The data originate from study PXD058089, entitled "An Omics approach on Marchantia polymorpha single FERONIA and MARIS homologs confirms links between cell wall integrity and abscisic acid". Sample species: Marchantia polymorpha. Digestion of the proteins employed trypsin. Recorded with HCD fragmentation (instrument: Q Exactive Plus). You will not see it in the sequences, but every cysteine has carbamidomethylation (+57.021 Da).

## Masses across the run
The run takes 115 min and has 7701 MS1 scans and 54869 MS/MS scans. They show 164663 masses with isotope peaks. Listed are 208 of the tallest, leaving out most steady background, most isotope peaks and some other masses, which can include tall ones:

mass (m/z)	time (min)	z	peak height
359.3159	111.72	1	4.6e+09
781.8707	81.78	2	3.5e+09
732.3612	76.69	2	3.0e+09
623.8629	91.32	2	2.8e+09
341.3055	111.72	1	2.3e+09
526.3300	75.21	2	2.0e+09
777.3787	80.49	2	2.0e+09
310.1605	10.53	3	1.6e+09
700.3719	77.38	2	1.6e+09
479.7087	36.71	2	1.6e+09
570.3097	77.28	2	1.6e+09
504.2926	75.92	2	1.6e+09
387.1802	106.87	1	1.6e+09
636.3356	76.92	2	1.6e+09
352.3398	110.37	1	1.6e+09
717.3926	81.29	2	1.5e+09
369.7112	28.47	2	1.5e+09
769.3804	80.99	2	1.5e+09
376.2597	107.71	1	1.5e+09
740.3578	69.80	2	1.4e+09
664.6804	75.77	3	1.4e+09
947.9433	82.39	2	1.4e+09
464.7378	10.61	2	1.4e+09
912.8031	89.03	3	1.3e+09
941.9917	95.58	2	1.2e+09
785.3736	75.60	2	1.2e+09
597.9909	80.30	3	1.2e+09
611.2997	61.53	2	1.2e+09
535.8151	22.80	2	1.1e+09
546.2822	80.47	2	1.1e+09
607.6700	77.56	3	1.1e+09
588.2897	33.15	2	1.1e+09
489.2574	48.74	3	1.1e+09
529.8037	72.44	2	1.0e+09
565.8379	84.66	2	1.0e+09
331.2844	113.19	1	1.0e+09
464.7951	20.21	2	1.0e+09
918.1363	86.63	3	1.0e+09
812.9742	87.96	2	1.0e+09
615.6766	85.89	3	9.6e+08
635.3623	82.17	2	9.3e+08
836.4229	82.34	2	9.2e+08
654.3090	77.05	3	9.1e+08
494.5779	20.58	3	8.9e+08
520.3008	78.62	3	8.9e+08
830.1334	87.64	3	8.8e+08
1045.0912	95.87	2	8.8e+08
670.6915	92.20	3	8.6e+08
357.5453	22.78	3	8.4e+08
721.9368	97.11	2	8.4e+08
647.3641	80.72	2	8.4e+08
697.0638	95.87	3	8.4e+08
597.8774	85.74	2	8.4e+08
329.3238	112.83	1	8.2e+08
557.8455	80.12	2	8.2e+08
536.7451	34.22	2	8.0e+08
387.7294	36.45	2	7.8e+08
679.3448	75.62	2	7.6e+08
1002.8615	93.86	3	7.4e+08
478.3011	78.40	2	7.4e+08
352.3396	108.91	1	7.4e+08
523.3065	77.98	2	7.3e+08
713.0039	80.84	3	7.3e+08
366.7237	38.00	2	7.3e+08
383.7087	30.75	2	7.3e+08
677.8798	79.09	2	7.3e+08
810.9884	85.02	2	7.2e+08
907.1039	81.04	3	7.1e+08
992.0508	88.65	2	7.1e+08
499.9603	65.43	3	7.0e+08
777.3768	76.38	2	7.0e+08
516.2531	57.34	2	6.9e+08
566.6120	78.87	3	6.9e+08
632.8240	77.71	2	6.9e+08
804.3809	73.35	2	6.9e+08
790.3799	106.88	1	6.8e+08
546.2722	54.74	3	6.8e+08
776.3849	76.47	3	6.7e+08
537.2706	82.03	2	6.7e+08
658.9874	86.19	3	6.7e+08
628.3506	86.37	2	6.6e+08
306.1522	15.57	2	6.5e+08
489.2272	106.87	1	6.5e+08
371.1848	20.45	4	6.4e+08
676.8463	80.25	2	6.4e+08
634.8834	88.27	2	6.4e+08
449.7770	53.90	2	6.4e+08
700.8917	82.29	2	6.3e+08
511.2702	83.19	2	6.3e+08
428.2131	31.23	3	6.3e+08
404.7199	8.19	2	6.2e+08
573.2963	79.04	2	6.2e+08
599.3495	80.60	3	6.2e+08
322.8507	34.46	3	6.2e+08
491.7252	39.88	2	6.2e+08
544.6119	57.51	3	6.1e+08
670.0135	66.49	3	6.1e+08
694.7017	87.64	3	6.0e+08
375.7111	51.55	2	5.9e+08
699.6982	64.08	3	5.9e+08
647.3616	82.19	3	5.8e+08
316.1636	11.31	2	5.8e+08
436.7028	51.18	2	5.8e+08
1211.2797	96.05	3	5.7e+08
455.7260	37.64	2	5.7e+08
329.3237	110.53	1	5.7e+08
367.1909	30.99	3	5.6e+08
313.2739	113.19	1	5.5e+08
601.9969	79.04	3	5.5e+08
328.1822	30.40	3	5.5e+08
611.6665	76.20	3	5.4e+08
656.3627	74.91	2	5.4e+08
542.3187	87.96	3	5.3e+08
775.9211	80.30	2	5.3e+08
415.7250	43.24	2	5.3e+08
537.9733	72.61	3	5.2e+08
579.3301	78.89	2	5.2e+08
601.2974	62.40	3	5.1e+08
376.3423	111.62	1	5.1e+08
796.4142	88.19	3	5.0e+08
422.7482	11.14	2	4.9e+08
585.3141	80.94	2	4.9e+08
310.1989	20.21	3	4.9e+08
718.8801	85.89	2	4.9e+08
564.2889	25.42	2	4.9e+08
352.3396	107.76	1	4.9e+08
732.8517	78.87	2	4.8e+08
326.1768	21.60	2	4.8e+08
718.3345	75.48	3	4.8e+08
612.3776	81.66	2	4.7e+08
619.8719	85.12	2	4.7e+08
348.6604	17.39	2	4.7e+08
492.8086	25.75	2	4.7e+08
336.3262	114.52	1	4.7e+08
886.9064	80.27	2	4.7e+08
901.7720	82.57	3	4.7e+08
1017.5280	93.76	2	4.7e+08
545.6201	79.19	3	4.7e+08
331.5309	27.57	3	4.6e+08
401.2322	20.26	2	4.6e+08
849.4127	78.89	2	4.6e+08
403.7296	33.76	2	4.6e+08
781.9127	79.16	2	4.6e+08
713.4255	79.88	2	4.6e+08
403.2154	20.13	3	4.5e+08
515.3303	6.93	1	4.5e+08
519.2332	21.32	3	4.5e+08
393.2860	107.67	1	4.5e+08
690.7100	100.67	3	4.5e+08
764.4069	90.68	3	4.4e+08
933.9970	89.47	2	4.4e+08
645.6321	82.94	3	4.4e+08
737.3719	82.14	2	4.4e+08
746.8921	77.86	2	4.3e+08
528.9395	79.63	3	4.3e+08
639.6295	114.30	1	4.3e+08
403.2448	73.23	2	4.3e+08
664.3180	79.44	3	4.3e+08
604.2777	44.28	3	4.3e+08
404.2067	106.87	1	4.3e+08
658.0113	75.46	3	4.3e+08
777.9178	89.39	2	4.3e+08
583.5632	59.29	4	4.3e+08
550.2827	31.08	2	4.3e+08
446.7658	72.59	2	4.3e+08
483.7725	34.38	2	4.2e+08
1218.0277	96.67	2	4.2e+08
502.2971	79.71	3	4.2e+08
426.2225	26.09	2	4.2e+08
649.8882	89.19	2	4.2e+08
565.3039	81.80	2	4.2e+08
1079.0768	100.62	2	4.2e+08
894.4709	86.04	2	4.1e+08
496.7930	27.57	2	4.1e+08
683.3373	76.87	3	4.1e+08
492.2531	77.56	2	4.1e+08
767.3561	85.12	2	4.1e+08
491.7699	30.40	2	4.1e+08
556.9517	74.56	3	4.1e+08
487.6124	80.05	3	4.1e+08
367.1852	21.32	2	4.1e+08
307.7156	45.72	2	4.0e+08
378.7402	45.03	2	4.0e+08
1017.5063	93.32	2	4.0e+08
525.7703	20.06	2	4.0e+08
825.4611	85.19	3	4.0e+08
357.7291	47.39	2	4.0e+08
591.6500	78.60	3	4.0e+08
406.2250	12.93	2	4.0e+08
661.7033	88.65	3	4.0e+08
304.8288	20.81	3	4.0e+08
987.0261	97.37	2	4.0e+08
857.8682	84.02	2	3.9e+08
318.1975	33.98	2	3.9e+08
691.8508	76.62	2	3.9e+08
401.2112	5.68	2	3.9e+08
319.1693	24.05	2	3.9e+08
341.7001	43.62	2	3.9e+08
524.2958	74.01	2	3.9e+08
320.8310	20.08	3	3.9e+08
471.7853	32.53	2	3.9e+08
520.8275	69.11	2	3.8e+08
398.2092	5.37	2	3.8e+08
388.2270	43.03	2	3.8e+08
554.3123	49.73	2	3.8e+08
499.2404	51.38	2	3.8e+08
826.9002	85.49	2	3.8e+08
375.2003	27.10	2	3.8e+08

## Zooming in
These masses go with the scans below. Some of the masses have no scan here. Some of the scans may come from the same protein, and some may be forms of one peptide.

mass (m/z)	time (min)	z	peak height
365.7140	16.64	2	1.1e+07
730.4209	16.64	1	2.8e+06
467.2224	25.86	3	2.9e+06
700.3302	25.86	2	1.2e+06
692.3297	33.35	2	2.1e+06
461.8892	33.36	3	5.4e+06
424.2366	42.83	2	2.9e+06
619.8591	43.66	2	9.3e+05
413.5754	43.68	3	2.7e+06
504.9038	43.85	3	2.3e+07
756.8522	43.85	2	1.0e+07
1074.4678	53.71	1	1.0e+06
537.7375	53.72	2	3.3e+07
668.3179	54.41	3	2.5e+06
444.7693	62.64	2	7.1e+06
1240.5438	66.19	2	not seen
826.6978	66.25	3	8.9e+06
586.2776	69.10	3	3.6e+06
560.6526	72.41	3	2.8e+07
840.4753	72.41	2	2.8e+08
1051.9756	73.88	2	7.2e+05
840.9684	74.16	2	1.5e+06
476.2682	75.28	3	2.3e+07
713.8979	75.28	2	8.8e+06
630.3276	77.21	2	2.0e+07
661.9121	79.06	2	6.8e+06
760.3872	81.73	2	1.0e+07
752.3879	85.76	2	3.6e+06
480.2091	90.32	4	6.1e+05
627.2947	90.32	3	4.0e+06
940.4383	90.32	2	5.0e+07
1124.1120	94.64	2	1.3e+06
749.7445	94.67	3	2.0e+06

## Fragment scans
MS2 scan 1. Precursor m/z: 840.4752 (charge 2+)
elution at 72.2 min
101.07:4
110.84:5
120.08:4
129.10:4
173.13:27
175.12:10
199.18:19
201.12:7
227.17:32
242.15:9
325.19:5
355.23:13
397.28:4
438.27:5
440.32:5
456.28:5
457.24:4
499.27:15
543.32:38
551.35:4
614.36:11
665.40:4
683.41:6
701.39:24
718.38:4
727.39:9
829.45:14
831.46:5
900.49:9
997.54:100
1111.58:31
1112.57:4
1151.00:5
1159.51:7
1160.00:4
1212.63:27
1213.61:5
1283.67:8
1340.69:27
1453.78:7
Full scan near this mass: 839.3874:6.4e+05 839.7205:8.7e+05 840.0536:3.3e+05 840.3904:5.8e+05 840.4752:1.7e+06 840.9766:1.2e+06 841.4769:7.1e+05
Peptide candidates:
* LLIGATNPAQSAPGTIR (almost certain, 99%)
Peaks accounted for: 101.07 is Imm-Q; 175.12 is y(1); 199.18 is a(2); 227.17 is b(2); 242.15 is int(IGA); 355.23 is int(LIGA); 397.28 is b(4); 499.27 is y(10) 2+; 543.32 is y(5); 551.35 is b(6)-H2O; 614.36 is y(6); 665.40 is b(7)-H2O; 683.41 is b(7); 701.39 is y(7); 718.38 is y(15)-H2O 2+; 727.39 is y(15) 2+; 829.45 is y(8); 831.46 is precursor-H2O 2+; 900.49 is y(9); 997.54 is y(10); 1111.58 is y(11); 1212.63 is y(12); 1283.67 is y(13); 1340.69 is y(14); 1453.78 is y(15)

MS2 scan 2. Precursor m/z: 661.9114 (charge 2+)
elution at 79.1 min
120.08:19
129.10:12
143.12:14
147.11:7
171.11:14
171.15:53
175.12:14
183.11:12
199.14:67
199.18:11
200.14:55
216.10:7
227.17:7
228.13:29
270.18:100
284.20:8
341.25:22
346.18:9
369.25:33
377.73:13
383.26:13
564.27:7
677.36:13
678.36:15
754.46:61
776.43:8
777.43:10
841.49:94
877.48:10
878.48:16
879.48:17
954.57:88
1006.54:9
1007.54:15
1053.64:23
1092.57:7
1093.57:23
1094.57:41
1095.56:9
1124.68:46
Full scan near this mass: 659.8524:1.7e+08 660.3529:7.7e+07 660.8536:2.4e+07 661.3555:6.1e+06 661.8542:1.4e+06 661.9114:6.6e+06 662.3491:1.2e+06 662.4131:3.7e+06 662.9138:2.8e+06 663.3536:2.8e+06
Peptide candidates:
* VVAVISPVLVGNR (almost certain, 99%)
Peaks accounted for: 143.12 is int(VA-CO); 171.11 is int(VA); 171.15 is a(2); 175.12 is y(1); 199.14 is b(2); 270.18 is b(3); 284.20 is int(AVI); 341.25 is a(4); 346.18 is y(3); 369.25 is b(4); 377.73 is y(7) 2+; 383.26 is int(VAVI); 754.46 is y(7); 841.49 is y(8); 954.57 is y(9); 1053.64 is y(10); 1124.68 is y(11)

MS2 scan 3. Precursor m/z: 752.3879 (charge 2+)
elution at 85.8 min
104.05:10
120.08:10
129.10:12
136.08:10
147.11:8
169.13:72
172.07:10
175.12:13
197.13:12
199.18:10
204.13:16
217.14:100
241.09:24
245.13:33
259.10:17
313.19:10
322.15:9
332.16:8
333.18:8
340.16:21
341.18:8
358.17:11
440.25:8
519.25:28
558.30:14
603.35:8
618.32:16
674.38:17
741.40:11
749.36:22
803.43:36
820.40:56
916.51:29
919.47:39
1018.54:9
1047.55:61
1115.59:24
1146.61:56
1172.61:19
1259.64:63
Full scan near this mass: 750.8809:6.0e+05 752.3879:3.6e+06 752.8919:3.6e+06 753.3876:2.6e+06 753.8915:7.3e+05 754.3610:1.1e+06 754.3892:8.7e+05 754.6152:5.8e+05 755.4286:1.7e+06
Peptide candidates:
* IMSGPVVAMVWEGK (almost certain, 99%)
Peaks accounted for: 104.05 is Imm-M; 129.10 is y(1)-H2O; 147.11 is y(1); 169.13 is int(PV-CO); 197.13 is int(PV); 204.13 is y(2); 217.14 is a(2); 245.13 is b(2); 332.16 is b(3); 333.18 is y(3); 341.18 is int(SGPV); 519.25 is y(4); 558.30 is y(10) 2+; 618.32 is y(5); 749.36 is y(6); 820.40 is y(7); 919.47 is y(8); 1018.54 is y(9); 1115.59 is y(10); 1172.61 is y(11); 1259.64 is y(12)

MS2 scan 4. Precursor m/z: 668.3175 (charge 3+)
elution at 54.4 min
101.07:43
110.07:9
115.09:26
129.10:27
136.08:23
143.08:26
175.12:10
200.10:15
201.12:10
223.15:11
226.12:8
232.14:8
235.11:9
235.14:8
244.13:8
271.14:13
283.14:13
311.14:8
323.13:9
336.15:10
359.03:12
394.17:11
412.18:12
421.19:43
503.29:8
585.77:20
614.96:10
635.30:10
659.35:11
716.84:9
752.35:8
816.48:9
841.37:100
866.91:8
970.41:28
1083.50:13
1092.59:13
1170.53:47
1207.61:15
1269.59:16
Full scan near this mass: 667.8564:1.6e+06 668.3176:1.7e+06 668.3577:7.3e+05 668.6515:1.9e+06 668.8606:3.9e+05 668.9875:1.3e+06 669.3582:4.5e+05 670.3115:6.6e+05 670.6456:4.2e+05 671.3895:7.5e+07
Peptide candidates:
* AAQGATAYVSLEPCNHTGR (almost certain, 99%)
Peaks accounted for: 101.07 is Imm-Q; 110.07 is Imm-H; 115.09 is a(2); 136.08 is Imm-Y; 143.08 is b(2); 175.12 is y(1); 200.10 is int(AQ); 201.12 is int(SL); 226.12 is int(ATA-H2O); 232.14 is y(2); 235.11 is int(AY); 244.13 is int(ATA); 271.14 is b(3); 311.14 is b(4)-NH3; 336.15 is int(TAY); 412.18 is y(7)-H2O 2+; 421.19 is y(7) 2+; 585.77 is y(10) 2+; 635.30 is y(11) 2+; 752.35 is y(13) 2+; 841.37 is y(7); 866.91 is y(16) 2+; 970.41 is y(8); 1083.50 is y(9); 1170.53 is y(10); 1269.59 is y(11)

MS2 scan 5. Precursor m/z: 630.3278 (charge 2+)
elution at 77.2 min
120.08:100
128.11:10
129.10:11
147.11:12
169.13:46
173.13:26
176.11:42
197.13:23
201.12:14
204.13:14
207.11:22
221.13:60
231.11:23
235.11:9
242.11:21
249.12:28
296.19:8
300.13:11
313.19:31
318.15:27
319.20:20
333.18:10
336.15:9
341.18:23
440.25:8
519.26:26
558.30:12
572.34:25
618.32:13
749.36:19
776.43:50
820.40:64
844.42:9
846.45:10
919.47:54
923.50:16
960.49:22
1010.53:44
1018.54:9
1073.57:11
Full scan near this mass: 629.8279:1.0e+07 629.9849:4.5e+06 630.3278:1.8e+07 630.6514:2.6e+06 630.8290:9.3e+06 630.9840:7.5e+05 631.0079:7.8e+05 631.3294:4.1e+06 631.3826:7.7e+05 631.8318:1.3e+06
Against scan 3, the neutral mass is about 244.12 Da lighter. The peaks in common include that scan's y(3), y(4), y(5), y(6), y(7), y(8), y(9) and y(10) 2+.
Peptide candidates:
* SGPVVAMVWEGK (almost certain, 99%)
Peaks accounted for: 129.10 is y(1)-H2O; 147.11 is y(1); 204.13 is y(2); 242.11 is b(3); 296.19 is int(PVV); 313.19 is a(4); 333.18 is y(3); 341.18 is b(4); 440.25 is b(5); 519.26 is y(4); 558.30 is y(10) 2+; 618.32 is y(5); 749.36 is y(6); 820.40 is y(7); 919.47 is y(8); 1018.54 is y(9)

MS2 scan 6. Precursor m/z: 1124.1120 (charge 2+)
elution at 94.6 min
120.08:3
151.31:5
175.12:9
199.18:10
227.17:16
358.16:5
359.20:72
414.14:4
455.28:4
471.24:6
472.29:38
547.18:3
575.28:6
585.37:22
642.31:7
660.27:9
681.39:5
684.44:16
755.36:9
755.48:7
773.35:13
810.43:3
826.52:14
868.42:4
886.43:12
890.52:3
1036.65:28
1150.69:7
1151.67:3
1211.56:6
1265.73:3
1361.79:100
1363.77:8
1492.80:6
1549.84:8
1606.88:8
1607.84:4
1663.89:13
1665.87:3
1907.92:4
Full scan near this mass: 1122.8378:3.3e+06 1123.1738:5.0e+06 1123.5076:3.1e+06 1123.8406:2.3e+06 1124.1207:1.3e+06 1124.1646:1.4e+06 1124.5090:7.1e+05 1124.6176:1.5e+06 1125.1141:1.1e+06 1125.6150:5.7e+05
Peptide candidates:
* LIIDEGGGMPNNPIAAVILPSR (almost certain, 99%)
Peaks accounted for: 175.12 is y(1); 199.18 is a(2); 227.17 is b(2); 358.16 is int(IDE); 359.20 is y(3); 455.28 is b(4); 471.24 is int(IIDE); 472.29 is y(4); 585.37 is y(5); 681.39 is y(13) 2+; 684.44 is y(6); 755.48 is y(7); 826.52 is y(8); 868.42 is b(9)-H2O; 886.43 is b(9); 1036.65 is y(10); 1150.69 is y(11); 1211.56 is b(12); 1361.79 is y(13); 1549.84 is y(15); 1606.88 is y(16); 1663.89 is y(17)

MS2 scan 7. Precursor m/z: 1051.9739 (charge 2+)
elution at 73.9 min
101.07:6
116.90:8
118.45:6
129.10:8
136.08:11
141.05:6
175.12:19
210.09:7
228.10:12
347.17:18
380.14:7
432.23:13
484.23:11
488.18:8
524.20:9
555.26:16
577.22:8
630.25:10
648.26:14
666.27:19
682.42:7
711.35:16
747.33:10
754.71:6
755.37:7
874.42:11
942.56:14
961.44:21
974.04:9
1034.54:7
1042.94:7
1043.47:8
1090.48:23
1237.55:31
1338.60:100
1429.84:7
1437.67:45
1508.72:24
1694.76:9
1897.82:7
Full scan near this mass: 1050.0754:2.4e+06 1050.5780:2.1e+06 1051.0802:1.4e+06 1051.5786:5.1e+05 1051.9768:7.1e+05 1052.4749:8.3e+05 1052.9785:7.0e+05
Peptide candidates:
* GSTYDAAVTFESYGVAHGDR (almost certain, 99%)
Peaks accounted for: 136.08 is Imm-Y; 175.12 is y(1); 228.10 is b(3)-H2O; 347.17 is y(3); 380.14 is int(TYD); 484.23 is y(4); 524.20 is b(5); 555.26 is y(5); 577.22 is b(6)-H2O; 648.26 is b(7)-H2O; 666.27 is b(7); 711.35 is y(7); 747.33 is b(8)-H2O; 874.42 is y(8); 961.44 is y(9); 1043.47 is precursor-NH3 2+; 1090.48 is y(10); 1237.55 is y(11); 1338.60 is y(12); 1437.67 is y(13); 1508.72 is y(14); 1694.76 is y(16)

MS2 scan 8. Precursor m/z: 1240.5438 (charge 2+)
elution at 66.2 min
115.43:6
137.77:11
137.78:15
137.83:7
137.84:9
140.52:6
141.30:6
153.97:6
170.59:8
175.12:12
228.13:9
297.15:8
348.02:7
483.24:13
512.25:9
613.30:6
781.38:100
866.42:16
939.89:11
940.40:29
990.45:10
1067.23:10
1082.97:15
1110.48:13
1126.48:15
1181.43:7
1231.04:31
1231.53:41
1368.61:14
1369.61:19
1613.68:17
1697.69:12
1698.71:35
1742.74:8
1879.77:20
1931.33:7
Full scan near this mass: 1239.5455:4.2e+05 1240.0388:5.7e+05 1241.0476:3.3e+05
Peptide candidates:
* NLSWVHEEDGAGETGDPATSYSR as its M+2 isotope (highly likely, 90%)
Peaks accounted for: 175.12 is y(1); 228.13 is b(2); 297.15 is b(3)-H2O; 483.24 is b(4)-H2O; 512.25 is y(4); 613.30 is y(5); 781.38 is y(7); 866.42 is b(7); 939.89 is y(18) 2+; 940.40 is y(18) 2+ iso1; 1110.48 is b(9); 1231.04 is precursor-NH3 2+; 1368.61 is y(14); 1369.61 is y(14) iso1; 1697.69 is b(16); 1698.71 is b(16) iso1

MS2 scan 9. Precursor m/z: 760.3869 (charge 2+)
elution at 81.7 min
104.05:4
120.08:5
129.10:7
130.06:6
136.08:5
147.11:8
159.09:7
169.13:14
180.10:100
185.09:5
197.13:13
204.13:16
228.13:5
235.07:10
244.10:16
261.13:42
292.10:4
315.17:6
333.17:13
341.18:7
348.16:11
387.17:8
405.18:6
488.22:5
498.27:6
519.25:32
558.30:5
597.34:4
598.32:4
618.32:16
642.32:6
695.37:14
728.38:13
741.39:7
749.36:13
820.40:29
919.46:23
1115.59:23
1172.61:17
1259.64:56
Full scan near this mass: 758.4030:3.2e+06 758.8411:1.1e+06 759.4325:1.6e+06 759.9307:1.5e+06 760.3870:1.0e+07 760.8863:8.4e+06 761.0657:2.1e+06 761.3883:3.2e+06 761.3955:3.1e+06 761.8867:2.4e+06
Relative to scan 3, this peptide measures about 16.00 Da heavier. The peaks in common include that scan's y(5), y(6), y(7), y(8), y(10), y(10) 2+, y(11) and y(12). Moved by the same mass: that scan's b(2) to 261.13, b(3) to 348.16.
Peptide candidates:
* IM(ox)SGPVVAMVWEGK (almost certain, 99%)
Peaks accounted for: 104.05 is Imm-M; 129.10 is y(1)-H2O; 147.11 is y(1); 159.09 is Imm-W; 197.13 is b(2)-CH4SO; 204.13 is y(2); 235.07 is int(M(ox)S); 261.13 is b(2); 292.10 is int(M(ox)SG); 315.17 is y(3)-H2O; 333.17 is y(3); 341.18 is b(4)-CH4SO; 348.16 is b(3); 387.17 is b(4)-H2O; 405.18 is b(4); 498.27 is int(PVVAM); 519.25 is y(4); 558.30 is y(10) 2+; 597.34 is int(PVVAMV); 618.32 is y(5); 728.38 is precursor-CH4SO 2+; 749.36 is y(6); 820.40 is y(7); 919.46 is y(8); 1115.59 is y(10); 1172.61 is y(11); 1259.64 is y(12)

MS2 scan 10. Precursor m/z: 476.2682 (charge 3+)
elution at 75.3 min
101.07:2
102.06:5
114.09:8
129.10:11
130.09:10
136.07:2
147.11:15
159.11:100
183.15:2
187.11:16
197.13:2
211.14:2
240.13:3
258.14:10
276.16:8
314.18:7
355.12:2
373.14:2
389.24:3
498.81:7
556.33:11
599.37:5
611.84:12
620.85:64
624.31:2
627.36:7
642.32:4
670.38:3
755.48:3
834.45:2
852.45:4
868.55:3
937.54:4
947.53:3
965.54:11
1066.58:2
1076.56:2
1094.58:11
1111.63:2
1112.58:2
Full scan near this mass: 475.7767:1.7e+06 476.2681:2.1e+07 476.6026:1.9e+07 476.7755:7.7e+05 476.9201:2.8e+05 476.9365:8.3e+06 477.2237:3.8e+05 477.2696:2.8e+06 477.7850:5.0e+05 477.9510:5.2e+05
Peptide candidates:
* SVEDQLRPLLEK (almost certain, 99%)
Peaks accounted for: 101.07 is Imm-Q; 102.06 is Imm-E; 129.10 is y(1)-H2O; 130.09 is y(1)-NH3; 147.11 is y(1); 159.11 is a(2); 183.15 is int(PL-CO); 187.11 is b(2); 211.14 is int(PL); 258.14 is y(2)-H2O; 276.16 is y(2); 355.12 is int(EDQ-H2O); 373.14 is int(EDQ); 389.24 is y(3); 498.81 is y(8) 2+; 556.33 is y(9) 2+; 599.37 is y(5); 611.84 is y(10)-H2O 2+; 620.85 is y(10) 2+; 670.38 is y(11) 2+; 755.48 is y(6); 868.55 is y(7); 1111.63 is y(9)

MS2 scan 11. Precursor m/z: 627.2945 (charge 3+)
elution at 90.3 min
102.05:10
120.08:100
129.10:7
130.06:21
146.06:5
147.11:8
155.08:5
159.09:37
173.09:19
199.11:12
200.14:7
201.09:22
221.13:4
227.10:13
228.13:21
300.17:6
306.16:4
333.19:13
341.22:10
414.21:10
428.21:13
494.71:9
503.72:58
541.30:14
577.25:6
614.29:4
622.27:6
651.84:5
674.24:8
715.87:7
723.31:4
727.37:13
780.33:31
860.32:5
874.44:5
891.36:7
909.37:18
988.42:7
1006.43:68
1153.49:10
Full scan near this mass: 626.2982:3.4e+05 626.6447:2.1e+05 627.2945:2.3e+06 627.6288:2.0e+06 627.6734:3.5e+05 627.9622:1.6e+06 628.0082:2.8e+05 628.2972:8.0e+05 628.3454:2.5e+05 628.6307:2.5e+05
Peptide candidates:
* AEINLWFPEGTCEWK (almost certain, 99%)
Peaks accounted for: 102.05 is Imm-E; 120.08 is Imm-F; 129.10 is y(1)-H2O; 147.11 is y(1); 159.09 is Imm-W; 173.09 is a(2); 199.11 is int(PE-CO); 200.14 is int(IN-CO); 201.09 is b(2); 227.10 is int(PE); 228.13 is int(IN); 300.17 is int(LW); 333.19 is y(2); 341.22 is int(INL); 414.21 is int(NLW); 428.21 is b(4); 494.71 is y(8)-H2O 2+; 503.72 is y(8) 2+; 541.30 is b(5); 577.25 is y(9) 2+; 622.27 is y(4); 674.24 is int(PEGTCE); 723.31 is y(5); 727.37 is b(6); 780.33 is y(6); 874.44 is b(7); 891.36 is y(7)-H2O; 909.37 is y(7); 988.42 is y(8)-H2O; 1006.43 is y(8); 1153.49 is y(9)

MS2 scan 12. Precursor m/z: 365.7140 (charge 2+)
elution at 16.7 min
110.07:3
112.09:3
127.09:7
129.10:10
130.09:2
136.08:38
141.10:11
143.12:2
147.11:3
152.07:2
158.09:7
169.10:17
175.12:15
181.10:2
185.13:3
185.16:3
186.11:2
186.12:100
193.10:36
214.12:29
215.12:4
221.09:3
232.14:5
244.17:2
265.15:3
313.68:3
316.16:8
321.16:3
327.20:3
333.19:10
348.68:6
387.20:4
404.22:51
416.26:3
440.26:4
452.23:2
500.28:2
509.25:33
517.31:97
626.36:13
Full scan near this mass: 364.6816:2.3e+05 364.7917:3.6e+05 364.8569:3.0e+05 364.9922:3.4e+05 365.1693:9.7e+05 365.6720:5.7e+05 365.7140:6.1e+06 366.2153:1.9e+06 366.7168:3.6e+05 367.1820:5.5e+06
Peptide candidates:
* NVIATGR (almost certain, 99%)
Peaks accounted for: 112.09 is Imm-R-NH3; 158.09 is y(1)-NH3; 175.12 is y(1); 185.13 is int(IA); 186.12 is a(2); 214.12 is b(2); 215.12 is y(2)-NH3; 232.14 is y(2); 316.16 is y(3)-NH3; 327.20 is b(3); 333.19 is y(3); 387.20 is y(4)-NH3; 404.22 is y(4); 500.28 is y(5)-NH3; 517.31 is y(5)

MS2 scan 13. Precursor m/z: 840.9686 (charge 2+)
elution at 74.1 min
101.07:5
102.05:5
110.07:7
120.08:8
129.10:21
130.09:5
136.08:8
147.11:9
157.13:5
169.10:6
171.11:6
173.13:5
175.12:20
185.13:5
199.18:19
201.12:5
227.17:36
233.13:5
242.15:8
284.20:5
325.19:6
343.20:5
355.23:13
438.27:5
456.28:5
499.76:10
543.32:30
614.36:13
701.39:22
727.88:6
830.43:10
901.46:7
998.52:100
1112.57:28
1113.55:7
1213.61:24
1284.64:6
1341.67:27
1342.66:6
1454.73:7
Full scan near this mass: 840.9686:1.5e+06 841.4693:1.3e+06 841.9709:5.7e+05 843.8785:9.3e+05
Compared with scan 1, the neutral mass is about 0.99 Da heavier. The peaks in common include that scan's b(2), y(1), y(5), y(6) and y(7). Moved by the same mass, divided by the ion's charge: scan 1's y(8) to 830.43, y(9) to 901.46, y(10) to 998.52, y(10) 2+ to 499.76, y(11) to 1112.57.
Peptide candidates:
* LLIGATNPAQ(deam)SAPGTIR (almost certain, 99%)
Peaks accounted for: 169.10 is int(PA); 171.11 is int(IG); 175.12 is y(1); 199.18 is a(2); 227.17 is b(2); 242.15 is int(IGA); 284.20 is int(LIG); 343.20 is int(IGAT); 355.23 is int(LIGA); 499.76 is y(10) 2+; 543.32 is y(5); 614.36 is y(6); 701.39 is y(7); 727.88 is y(15) 2+; 830.43 is y(8); 901.46 is y(9); 998.52 is y(10); 1112.57 is y(11); 1213.61 is y(12); 1284.64 is y(13); 1341.67 is y(14)

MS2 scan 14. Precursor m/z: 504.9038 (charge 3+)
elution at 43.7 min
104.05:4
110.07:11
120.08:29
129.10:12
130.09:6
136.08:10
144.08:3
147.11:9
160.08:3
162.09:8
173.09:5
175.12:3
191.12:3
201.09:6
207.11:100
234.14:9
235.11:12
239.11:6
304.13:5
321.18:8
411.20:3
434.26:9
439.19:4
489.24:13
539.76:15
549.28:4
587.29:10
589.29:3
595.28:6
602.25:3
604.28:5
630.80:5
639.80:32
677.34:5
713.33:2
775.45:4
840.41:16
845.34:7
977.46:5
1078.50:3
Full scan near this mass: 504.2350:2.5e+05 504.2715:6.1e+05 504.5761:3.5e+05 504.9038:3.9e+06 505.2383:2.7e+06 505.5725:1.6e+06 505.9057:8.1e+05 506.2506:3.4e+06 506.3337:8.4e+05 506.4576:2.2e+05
Peptide candidates:
* SFAETHYQDLSSK (almost certain, 99%)
Peaks accounted for: 110.07 is Imm-H; 120.08 is Imm-F; 129.10 is y(1)-H2O; 130.09 is y(1)-NH3; 136.08 is Imm-Y; 147.11 is y(1); 173.09 is int(AE-CO); 201.09 is int(AE); 207.11 is a(2); 234.14 is y(2); 235.11 is b(2); 239.11 is int(TH); 321.18 is y(3); 434.26 is y(4); 439.19 is int(AETH); 489.24 is y(8) 2+; 539.76 is y(9) 2+; 549.28 is y(5); 595.28 is y(10)-H2O 2+; 604.28 is y(10) 2+; 630.80 is y(11)-H2O 2+; 639.80 is y(11) 2+; 677.34 is y(6); 713.33 is y(12) 2+; 840.41 is y(7); 977.46 is y(8)

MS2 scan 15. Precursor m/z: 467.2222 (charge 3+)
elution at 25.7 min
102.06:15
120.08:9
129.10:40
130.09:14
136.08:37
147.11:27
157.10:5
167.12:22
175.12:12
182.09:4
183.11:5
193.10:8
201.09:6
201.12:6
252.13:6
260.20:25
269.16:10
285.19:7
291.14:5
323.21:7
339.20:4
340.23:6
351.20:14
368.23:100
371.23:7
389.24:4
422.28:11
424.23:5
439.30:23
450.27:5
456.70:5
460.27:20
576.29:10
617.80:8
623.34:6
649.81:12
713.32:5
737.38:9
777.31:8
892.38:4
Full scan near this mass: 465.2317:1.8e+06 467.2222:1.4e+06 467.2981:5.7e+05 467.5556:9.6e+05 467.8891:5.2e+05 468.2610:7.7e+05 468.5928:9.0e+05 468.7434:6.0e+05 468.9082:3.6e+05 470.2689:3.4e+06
Peptide candidates:
* TM(ox)REEGGYAEIK (almost certain, 99%)
Peaks accounted for: 102.06 is Imm-E; 129.10 is y(1)-H2O; 130.09 is y(1)-NH3; 136.08 is Imm-Y; 147.11 is y(1); 260.20 is y(2); 371.23 is y(3)-H2O; 389.24 is y(3); 460.27 is y(4); 576.29 is y(10) 2+; 617.80 is y(11)-CH4SO 2+; 623.34 is y(5); 649.81 is y(11) 2+; 713.32 is b(7)-CH4SO; 737.38 is y(7); 777.31 is b(7)

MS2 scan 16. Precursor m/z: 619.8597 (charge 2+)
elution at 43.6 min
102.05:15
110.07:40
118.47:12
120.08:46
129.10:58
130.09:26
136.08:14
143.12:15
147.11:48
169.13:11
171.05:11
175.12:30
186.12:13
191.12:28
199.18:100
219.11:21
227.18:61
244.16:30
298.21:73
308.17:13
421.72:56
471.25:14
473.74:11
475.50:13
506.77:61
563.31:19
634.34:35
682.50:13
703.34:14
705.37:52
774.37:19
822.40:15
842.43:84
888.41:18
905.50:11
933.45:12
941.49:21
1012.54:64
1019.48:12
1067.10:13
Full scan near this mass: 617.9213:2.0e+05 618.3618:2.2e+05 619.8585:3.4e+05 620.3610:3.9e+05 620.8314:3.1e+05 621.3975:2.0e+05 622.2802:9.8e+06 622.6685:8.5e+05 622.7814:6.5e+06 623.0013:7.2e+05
Peptide candidates:
* IIAVHAGLESTK (almost certain, 99%)
Peaks accounted for: 102.05 is Imm-E; 110.07 is Imm-H; 129.10 is y(1)-H2O; 130.09 is y(1)-NH3; 147.11 is y(1); 199.18 is a(2); 227.18 is b(2); 298.21 is b(3); 308.17 is int(AVH); 421.72 is y(8) 2+; 471.25 is y(9) 2+; 506.77 is y(10) 2+; 563.31 is y(11) 2+; 634.34 is y(6); 705.37 is y(7); 842.43 is y(8); 941.49 is y(9); 1012.54 is y(10)

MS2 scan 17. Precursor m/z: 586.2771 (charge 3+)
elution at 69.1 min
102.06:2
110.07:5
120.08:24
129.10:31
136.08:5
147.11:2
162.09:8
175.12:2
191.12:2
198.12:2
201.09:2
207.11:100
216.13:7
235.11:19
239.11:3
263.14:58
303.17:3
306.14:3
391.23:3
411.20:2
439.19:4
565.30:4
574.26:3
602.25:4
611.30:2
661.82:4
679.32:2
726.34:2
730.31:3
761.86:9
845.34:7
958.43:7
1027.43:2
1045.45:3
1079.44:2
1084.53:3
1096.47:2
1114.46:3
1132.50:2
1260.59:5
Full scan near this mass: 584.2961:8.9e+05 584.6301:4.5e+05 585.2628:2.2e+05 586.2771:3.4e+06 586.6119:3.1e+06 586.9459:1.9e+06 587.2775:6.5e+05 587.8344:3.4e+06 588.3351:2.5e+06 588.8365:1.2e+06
Against scan 14, the neutral mass is about 244.12 Da heavier. The peaks in common include scan 14's b(2). Moved by the same mass, divided by the ion's charge: that scan's y(1) to 391.23 (y(3) here), y(3) to 565.30 (y(5) here), y(7) to 1084.53 (y(9) here), y(8) 2+ to 611.30 (y(10) 2+ here), y(9) 2+ to 661.82 (y(11) 2+ here).
Peptide candidates:
* SFAETHYQDLSSKPF (almost certain, 99%)
Peaks accounted for: 102.06 is Imm-E; 110.07 is Imm-H; 120.08 is Imm-F; 136.08 is Imm-Y; 198.12 is int(SK-H2O); 201.09 is int(AE); 207.11 is a(2); 216.13 is int(SK); 235.11 is b(2); 239.11 is int(TH); 263.14 is y(2); 303.17 is int(SSK); 306.14 is b(3); 391.23 is y(3); 439.19 is int(AETH); 565.30 is y(5); 611.30 is y(10) 2+; 661.82 is y(11) 2+; 726.34 is y(12) 2+; 761.86 is y(13) 2+; 1079.44 is b(9); 1084.53 is y(9)

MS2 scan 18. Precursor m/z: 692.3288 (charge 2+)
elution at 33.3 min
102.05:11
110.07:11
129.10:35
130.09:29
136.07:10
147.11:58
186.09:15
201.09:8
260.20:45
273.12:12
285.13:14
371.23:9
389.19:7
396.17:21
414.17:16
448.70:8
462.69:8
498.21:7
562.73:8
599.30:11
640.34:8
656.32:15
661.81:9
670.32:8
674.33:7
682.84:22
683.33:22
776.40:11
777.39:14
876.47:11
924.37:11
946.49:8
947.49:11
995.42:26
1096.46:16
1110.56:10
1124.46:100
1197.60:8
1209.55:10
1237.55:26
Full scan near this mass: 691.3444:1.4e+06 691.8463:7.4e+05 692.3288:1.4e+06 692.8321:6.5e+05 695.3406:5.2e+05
Peptide candidates:
* TMREEGGYAEIK (highly likely, 90%)
Peaks accounted for: 102.05 is Imm-E; 129.10 is y(1)-H2O; 130.09 is y(1)-NH3; 136.07 is Imm-Y; 147.11 is y(1); 201.09 is int(AE); 260.20 is y(2); 371.23 is y(3)-H2O; 389.19 is b(3); 462.69 is b(8) 2+; 498.21 is b(9) 2+; 562.73 is b(10) 2+; 683.33 is precursor-H2O 2+; 924.37 is b(8); 995.42 is b(9); 1124.46 is b(10); 1209.55 is a(11); 1237.55 is b(11)

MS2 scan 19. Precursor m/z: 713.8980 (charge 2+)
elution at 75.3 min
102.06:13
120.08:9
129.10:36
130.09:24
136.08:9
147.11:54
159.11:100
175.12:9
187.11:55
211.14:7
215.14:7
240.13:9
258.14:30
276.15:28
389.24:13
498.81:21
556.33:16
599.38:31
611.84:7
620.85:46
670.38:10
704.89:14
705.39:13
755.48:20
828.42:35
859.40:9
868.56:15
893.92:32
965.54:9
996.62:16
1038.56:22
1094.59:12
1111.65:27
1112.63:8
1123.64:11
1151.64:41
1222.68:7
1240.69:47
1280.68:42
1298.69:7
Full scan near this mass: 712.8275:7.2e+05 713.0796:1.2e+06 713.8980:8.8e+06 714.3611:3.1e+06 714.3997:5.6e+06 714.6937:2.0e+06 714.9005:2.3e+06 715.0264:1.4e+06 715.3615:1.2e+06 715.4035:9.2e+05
Same neutral mass as scan 10, at another charge and at about the same time. Shared peaks include scan 10's y(5), y(6), y(7), y(8) 2+, y(9), y(9) 2+, y(10) 2+ and y(11) 2+.
Peptide candidates:
* SVEDQLRPLLEK (almost certain, 99%)
Peaks accounted for: 102.06 is Imm-E; 129.10 is y(1)-H2O; 130.09 is y(1)-NH3; 147.11 is y(1); 159.11 is a(2); 187.11 is b(2); 211.14 is int(PL); 258.14 is y(2)-H2O; 276.15 is y(2); 389.24 is y(3); 498.81 is y(8) 2+; 556.33 is y(9) 2+; 599.38 is y(5); 611.84 is y(10)-H2O 2+; 620.85 is y(10) 2+; 670.38 is y(11) 2+; 704.89 is precursor-H2O 2+; 705.39 is precursor-NH3 2+; 755.48 is y(6); 828.42 is b(7); 868.56 is y(7); 996.62 is y(8); 1038.56 is b(9); 1111.65 is y(9); 1123.64 is a(10); 1151.64 is b(10); 1222.68 is y(10)-H2O; 1240.69 is y(10); 1280.68 is b(11)

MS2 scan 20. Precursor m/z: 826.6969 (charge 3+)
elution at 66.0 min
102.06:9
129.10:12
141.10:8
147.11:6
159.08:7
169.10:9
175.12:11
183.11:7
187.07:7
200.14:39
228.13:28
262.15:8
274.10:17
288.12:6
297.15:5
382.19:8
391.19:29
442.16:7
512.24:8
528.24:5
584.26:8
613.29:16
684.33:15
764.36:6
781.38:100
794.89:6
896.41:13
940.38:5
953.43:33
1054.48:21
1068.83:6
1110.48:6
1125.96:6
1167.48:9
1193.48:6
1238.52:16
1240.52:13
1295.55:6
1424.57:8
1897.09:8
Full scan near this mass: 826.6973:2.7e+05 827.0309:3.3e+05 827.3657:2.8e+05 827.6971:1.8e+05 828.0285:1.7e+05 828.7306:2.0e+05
Peptide candidates:
* NLSWVHEEDGAGETGDPATSYSR (almost certain, 99%)
Peaks accounted for: 102.06 is Imm-E; 141.10 is int(PA-CO); 159.08 is int(TG); 169.10 is int(PA); 175.12 is y(1); 187.07 is int(GE); 200.14 is a(2); 228.13 is b(2); 262.15 is y(2); 274.10 is int(TGD); 288.12 is int(GET); 297.15 is b(3)-H2O; 382.19 is y(7)-H2O 2+; 391.19 is y(7) 2+; 512.24 is y(4); 584.26 is b(10) 2+; 613.29 is y(5); 684.33 is y(6); 764.36 is y(7)-NH3; 781.38 is y(7); 896.41 is y(8); 953.43 is y(9); 1054.48 is y(10); 1110.48 is b(9); 1125.96 is y(21) 2+; 1167.48 is b(10); 1238.52 is b(11); 1240.52 is y(12); 1295.55 is b(12)

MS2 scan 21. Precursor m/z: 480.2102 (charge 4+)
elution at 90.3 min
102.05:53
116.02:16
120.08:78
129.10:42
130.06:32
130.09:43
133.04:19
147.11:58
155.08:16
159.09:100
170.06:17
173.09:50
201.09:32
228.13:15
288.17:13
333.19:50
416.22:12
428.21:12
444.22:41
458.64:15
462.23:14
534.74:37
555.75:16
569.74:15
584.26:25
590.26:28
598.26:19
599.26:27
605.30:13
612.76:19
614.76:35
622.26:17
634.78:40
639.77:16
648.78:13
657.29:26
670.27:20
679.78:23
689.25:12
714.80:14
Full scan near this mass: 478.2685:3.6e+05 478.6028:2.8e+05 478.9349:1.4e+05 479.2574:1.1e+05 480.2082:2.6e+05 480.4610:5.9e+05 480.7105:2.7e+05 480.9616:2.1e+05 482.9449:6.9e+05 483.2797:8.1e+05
Compared with scan 11, this peptide measures about 37.95 Da heavier. Recurring here: scan 11's b(2), b(4), y(1), y(2) and y(4).
Peptide candidates:
* AEINLWFPEGTCEWK and a calcium ion in place of two protons (+37.947 Da), position not fixed by the fragments (highly likely, 90%)
Peaks accounted for: 102.05 is Imm-E; 120.08 is Imm-F; 129.10 is y(1)-H2O; 130.09 is y(1)-NH3; 133.04 is Imm-C(cam); 147.11 is y(1); 159.09 is Imm-W; 173.09 is a(2); 201.09 is b(2); 228.13 is int(IN); 333.19 is y(2); 428.21 is b(4); 444.22 is y(3)-H2O; 462.23 is y(3); 622.26 is y(4); 689.25 is y(10) 2+

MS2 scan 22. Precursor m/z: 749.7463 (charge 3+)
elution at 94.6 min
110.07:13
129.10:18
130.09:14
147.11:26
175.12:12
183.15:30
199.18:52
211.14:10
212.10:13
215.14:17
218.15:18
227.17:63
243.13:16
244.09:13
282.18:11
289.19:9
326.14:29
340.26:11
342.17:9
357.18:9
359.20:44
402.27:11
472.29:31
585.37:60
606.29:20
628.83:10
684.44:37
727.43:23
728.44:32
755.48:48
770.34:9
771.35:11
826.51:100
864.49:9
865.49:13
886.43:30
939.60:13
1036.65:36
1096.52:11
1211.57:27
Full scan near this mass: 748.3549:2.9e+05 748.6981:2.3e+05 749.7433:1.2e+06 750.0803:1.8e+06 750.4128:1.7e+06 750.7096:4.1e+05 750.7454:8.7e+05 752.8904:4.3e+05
The same neutral mass as scan 6, at another charge and at about the same time. Recurring here: that scan's y(1), y(3), y(4), y(5), y(6), y(7), y(8) and y(10).
Peptide candidates:
* LIIDEGGGMPNNPIAAVILPSR (almost certain, 99%)
Peaks accounted for: 175.12 is y(1); 183.15 is int(PI-CO); 199.18 is a(2); 211.14 is int(PI); 212.10 is int(PN); 227.17 is b(2); 244.09 is int(EGG); 282.18 is int(PIA); 340.26 is b(3); 342.17 is y(3)-NH3; 359.20 is y(3); 472.29 is y(4); 585.37 is y(5); 684.44 is y(6); 755.48 is y(7); 826.51 is y(8); 886.43 is b(9); 939.60 is y(9); 1036.65 is y(10); 1211.57 is b(12)

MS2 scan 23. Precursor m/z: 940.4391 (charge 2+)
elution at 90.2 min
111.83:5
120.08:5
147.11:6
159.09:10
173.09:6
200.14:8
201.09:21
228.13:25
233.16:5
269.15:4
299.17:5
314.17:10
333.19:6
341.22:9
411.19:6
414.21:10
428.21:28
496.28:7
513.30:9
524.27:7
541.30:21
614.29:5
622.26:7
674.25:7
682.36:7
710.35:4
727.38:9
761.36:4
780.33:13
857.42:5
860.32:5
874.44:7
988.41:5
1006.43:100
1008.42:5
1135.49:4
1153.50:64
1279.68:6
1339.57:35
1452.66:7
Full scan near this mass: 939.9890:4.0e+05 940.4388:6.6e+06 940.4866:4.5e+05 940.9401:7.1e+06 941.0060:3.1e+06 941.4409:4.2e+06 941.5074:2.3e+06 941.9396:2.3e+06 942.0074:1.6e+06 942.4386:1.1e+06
The same neutral mass as scan 11, at another charge and at about the same time. The peaks in common include that scan's b(6), b(7), y(1), y(2), y(4), y(6), y(8) and y(9).
Peptide candidates:
* AEINLWFPEGTCEWK (almost certain, 99%)
Peaks accounted for: 120.08 is Imm-F; 147.11 is y(1); 159.09 is Imm-W; 173.09 is a(2); 200.14 is int(IN-CO); 201.09 is b(2); 228.13 is int(IN); 314.17 is b(3); 333.19 is y(2); 341.22 is int(INL); 411.19 is b(4)-NH3; 414.21 is int(NLW); 428.21 is b(4); 513.30 is a(5); 524.27 is b(5)-NH3; 541.30 is b(5); 622.26 is y(4); 674.25 is int(PEGTCE); 710.35 is b(6)-NH3; 727.38 is b(6); 780.33 is y(6); 857.42 is b(7)-NH3; 874.44 is b(7); 988.41 is y(8)-H2O; 1006.43 is y(8); 1135.49 is y(9)-H2O; 1153.50 is y(9); 1339.57 is y(10); 1452.66 is y(11)

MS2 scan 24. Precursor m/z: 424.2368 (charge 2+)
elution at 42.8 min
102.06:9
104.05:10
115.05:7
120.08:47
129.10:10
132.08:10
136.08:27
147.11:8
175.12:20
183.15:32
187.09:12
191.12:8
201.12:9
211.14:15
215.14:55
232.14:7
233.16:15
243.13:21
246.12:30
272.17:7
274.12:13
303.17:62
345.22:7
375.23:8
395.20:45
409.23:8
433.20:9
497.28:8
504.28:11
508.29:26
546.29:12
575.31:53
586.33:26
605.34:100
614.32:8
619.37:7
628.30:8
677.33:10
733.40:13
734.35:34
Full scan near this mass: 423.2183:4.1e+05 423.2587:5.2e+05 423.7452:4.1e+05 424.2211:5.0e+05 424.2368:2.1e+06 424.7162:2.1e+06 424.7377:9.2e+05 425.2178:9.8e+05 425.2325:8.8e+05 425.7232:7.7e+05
Peptide candidates:
* LEPLYGR (highly likely, 90%)
Peaks accounted for: 102.06 is Imm-E; 136.08 is Imm-Y; 175.12 is y(1); 183.15 is int(PL-CO); 211.14 is int(PL); 215.14 is a(2); 232.14 is y(2); 243.13 is b(2); 303.17 is y(5) 2+; 395.20 is y(3); 508.29 is y(4); 605.34 is y(5)
Looks chimeric with: LGMLEER (2+), giving 433.20 is y(3); 546.29 is y(4); 677.33 is y(5); 734.35 is y(6)

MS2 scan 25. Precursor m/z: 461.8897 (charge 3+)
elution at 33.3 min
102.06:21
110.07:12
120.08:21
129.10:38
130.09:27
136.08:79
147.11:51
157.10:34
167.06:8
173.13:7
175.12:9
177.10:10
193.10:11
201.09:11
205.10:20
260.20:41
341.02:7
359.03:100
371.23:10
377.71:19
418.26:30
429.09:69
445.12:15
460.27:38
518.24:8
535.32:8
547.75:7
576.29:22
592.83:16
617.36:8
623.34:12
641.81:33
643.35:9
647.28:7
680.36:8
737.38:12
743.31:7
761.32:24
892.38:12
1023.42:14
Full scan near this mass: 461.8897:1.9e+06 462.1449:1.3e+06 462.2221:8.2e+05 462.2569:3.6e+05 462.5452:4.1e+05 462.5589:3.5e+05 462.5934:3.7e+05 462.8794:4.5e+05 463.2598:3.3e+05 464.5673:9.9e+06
Against scan 15, this peptide measures about 16.00 Da lighter. Shared peaks include scan 15's y(1), y(2), y(4), y(5), y(7) and y(10) 2+. Shifted by that mass, divided by the ion's charge: that scan's b(7) to 761.32, y(11) 2+ to 641.81.
Peptide candidates:
* TMREEGGYAEIK (almost certain, 99%)
Peaks accounted for: 102.06 is Imm-E; 129.10 is y(1)-H2O; 130.09 is y(1)-NH3; 136.08 is Imm-Y; 147.11 is y(1); 201.09 is int(AE); 205.10 is a(2); 260.20 is y(2); 371.23 is y(3)-H2O; 460.27 is y(4); 518.24 is b(4); 576.29 is y(10) 2+; 623.34 is y(5); 641.81 is y(11) 2+; 647.28 is b(5); 680.36 is y(6); 737.38 is y(7); 743.31 is b(7)-H2O; 761.32 is b(7)

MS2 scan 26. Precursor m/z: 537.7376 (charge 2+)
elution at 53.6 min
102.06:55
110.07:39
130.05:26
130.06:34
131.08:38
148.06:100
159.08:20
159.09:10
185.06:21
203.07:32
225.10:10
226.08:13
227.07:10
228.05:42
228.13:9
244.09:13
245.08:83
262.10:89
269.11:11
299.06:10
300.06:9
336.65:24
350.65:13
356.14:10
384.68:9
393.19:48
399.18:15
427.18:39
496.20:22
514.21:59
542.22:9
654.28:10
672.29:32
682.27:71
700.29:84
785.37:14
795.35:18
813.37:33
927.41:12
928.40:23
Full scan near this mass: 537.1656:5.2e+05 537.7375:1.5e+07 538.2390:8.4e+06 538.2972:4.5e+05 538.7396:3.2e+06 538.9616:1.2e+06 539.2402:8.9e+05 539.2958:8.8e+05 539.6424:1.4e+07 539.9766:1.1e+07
Peptide candidates:
* SAMHSWINE (almost certain, 99%)
Peaks accounted for: 102.06 is Imm-E; 110.07 is Imm-H; 130.05 is y(1)-H2O; 131.08 is a(2); 148.06 is y(1); 159.08 is b(2); 159.09 is Imm-W; 225.10 is int(HS); 228.13 is int(IN); 244.09 is y(2)-H2O; 245.08 is y(2)-NH3; 262.10 is y(2); 269.11 is int(MH); 350.65 is b(6) 2+; 356.14 is int(MHS); 399.18 is a(4); 427.18 is b(4); 496.20 is b(5)-H2O; 514.21 is b(5); 542.22 is int(MHSW); 672.29 is a(6); 682.27 is b(6)-H2O; 700.29 is b(6); 785.37 is a(7); 813.37 is b(7); 927.41 is b(8)

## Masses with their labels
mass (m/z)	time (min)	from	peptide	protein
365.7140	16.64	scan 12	NVIATGR	nucleoside-diphosphate kinase (A0AAF6AQ45)
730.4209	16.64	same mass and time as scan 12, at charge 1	NVIATGR	nucleoside-diphosphate kinase (A0AAF6AQ45)
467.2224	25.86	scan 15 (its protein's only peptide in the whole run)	TM(ox)REEGGYAEIK	glutamine synthetase (A0A2R6VXF8) (rests on one peptide)
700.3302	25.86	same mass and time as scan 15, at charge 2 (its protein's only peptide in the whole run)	TM(ox)REEGGYAEIK	glutamine synthetase (A0A2R6VXF8) (rests on one peptide)
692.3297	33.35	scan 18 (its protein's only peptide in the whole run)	TMREEGGYAEIK	glutamine synthetase (A0A2R6VXF8) (rests on one peptide)
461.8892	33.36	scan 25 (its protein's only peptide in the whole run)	TMREEGGYAEIK	glutamine synthetase (A0A2R6VXF8) (rests on one peptide)
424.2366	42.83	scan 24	LEPLYGR	Calcineurin-like phosphoesterase domain-containing protein (A0A176W6T2)
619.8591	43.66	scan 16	IIAVHAGLESTK	Calcineurin-like phosphoesterase domain-containing protein (A0A176W6T2)
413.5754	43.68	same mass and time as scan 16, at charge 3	IIAVHAGLESTK	Calcineurin-like phosphoesterase domain-containing protein (A0A176W6T2)
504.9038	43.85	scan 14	SFAETHYQDLSSK	nucleoside-diphosphate kinase (A0AAF6AQ45)
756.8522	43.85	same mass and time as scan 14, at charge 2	SFAETHYQDLSSK	nucleoside-diphosphate kinase (A0AAF6AQ45)
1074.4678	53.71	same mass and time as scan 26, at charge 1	SAMHSWINE	nucleoside-diphosphate kinase (A0AAF6AQ45)
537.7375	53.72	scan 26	SAMHSWINE	nucleoside-diphosphate kinase (A0AAF6AQ45)
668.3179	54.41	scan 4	AAQGATAYVSLEPCNHTGR	Riboflavin biosynthesis protein PYRD, chloroplastic (A0A176WBS8)
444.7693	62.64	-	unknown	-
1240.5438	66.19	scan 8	NLSWVHEEDGAGETGDPATSYSR as its M+2 isotope	Calcineurin-like phosphoesterase domain-containing protein (A0A176W6T2)
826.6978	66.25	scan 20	NLSWVHEEDGAGETGDPATSYSR	Calcineurin-like phosphoesterase domain-containing protein (A0A176W6T2)
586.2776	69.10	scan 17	SFAETHYQDLSSKPF	nucleoside-diphosphate kinase (A0AAF6AQ45)
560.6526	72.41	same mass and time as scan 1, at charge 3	LLIGATNPAQSAPGTIR	nucleoside-diphosphate kinase (A0AAF6AQ45)
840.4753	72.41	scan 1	LLIGATNPAQSAPGTIR	nucleoside-diphosphate kinase (A0AAF6AQ45)
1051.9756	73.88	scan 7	GSTYDAAVTFESYGVAHGDR	Calcineurin-like phosphoesterase domain-containing protein (A0A176W6T2)
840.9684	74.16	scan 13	LLIGATNPAQ(deam)SAPGTIR	nucleoside-diphosphate kinase (A0AAF6AQ45)
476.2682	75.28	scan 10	SVEDQLRPLLEK	Calcineurin-like phosphoesterase domain-containing protein (A0A176W6T2)
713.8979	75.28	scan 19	SVEDQLRPLLEK	Calcineurin-like phosphoesterase domain-containing protein (A0A176W6T2)
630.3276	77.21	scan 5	SGPVVAMVWEGK	nucleoside-diphosphate kinase (A0AAF6AQ45)
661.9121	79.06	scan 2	VVAVISPVLVGNR	Riboflavin biosynthesis protein PYRD, chloroplastic (A0A176WBS8)
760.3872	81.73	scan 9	IM(ox)SGPVVAMVWEGK	nucleoside-diphosphate kinase (A0AAF6AQ45)
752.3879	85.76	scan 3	IMSGPVVAMVWEGK	nucleoside-diphosphate kinase (A0AAF6AQ45)
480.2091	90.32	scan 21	AEINLWFPEGTCEWK and a calcium ion in place of two protons (+37.947 Da), position not fixed by the fragments	nucleoside-diphosphate kinase (A0AAF6AQ45)
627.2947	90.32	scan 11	AEINLWFPEGTCEWK	nucleoside-diphosphate kinase (A0AAF6AQ45)
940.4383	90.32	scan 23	AEINLWFPEGTCEWK	nucleoside-diphosphate kinase (A0AAF6AQ45)
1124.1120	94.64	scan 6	LIIDEGGGMPNNPIAAVILPSR	Calcineurin-like phosphoesterase domain-containing protein (A0A176W6T2)
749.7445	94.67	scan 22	LIIDEGGGMPNNPIAAVILPSR	Calcineurin-like phosphoesterase domain-containing protein (A0A176W6T2)

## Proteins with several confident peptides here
- Scans 1, 3, 5, 9, 11, 12, 13, 14, 17, 21, 23 and 26: 8 peptides of nucleoside-diphosphate kinase (Mp_1g14450, A0AAF6AQ45). These scans cover residues 44-58, 66-103 and 126-149 of its 149 residues.
- Scans 2 and 4: 2 peptides of Riboflavin biosynthesis protein PYRD, chloroplastic (AXG93_977s1250, A0A176WBS8). These scans cover residues 82-100 and 338-350 of its 389 residues.
- Scans 6, 7, 8, 10, 16, 19, 20, 22 and 24: 6 peptides of Calcineurin-like phosphoesterase domain-containing protein (AXG93_2446s1200, A0A176W6T2). These scans cover residues 150-169, 186-232, 239-245 and 277-298 of its 369 residues.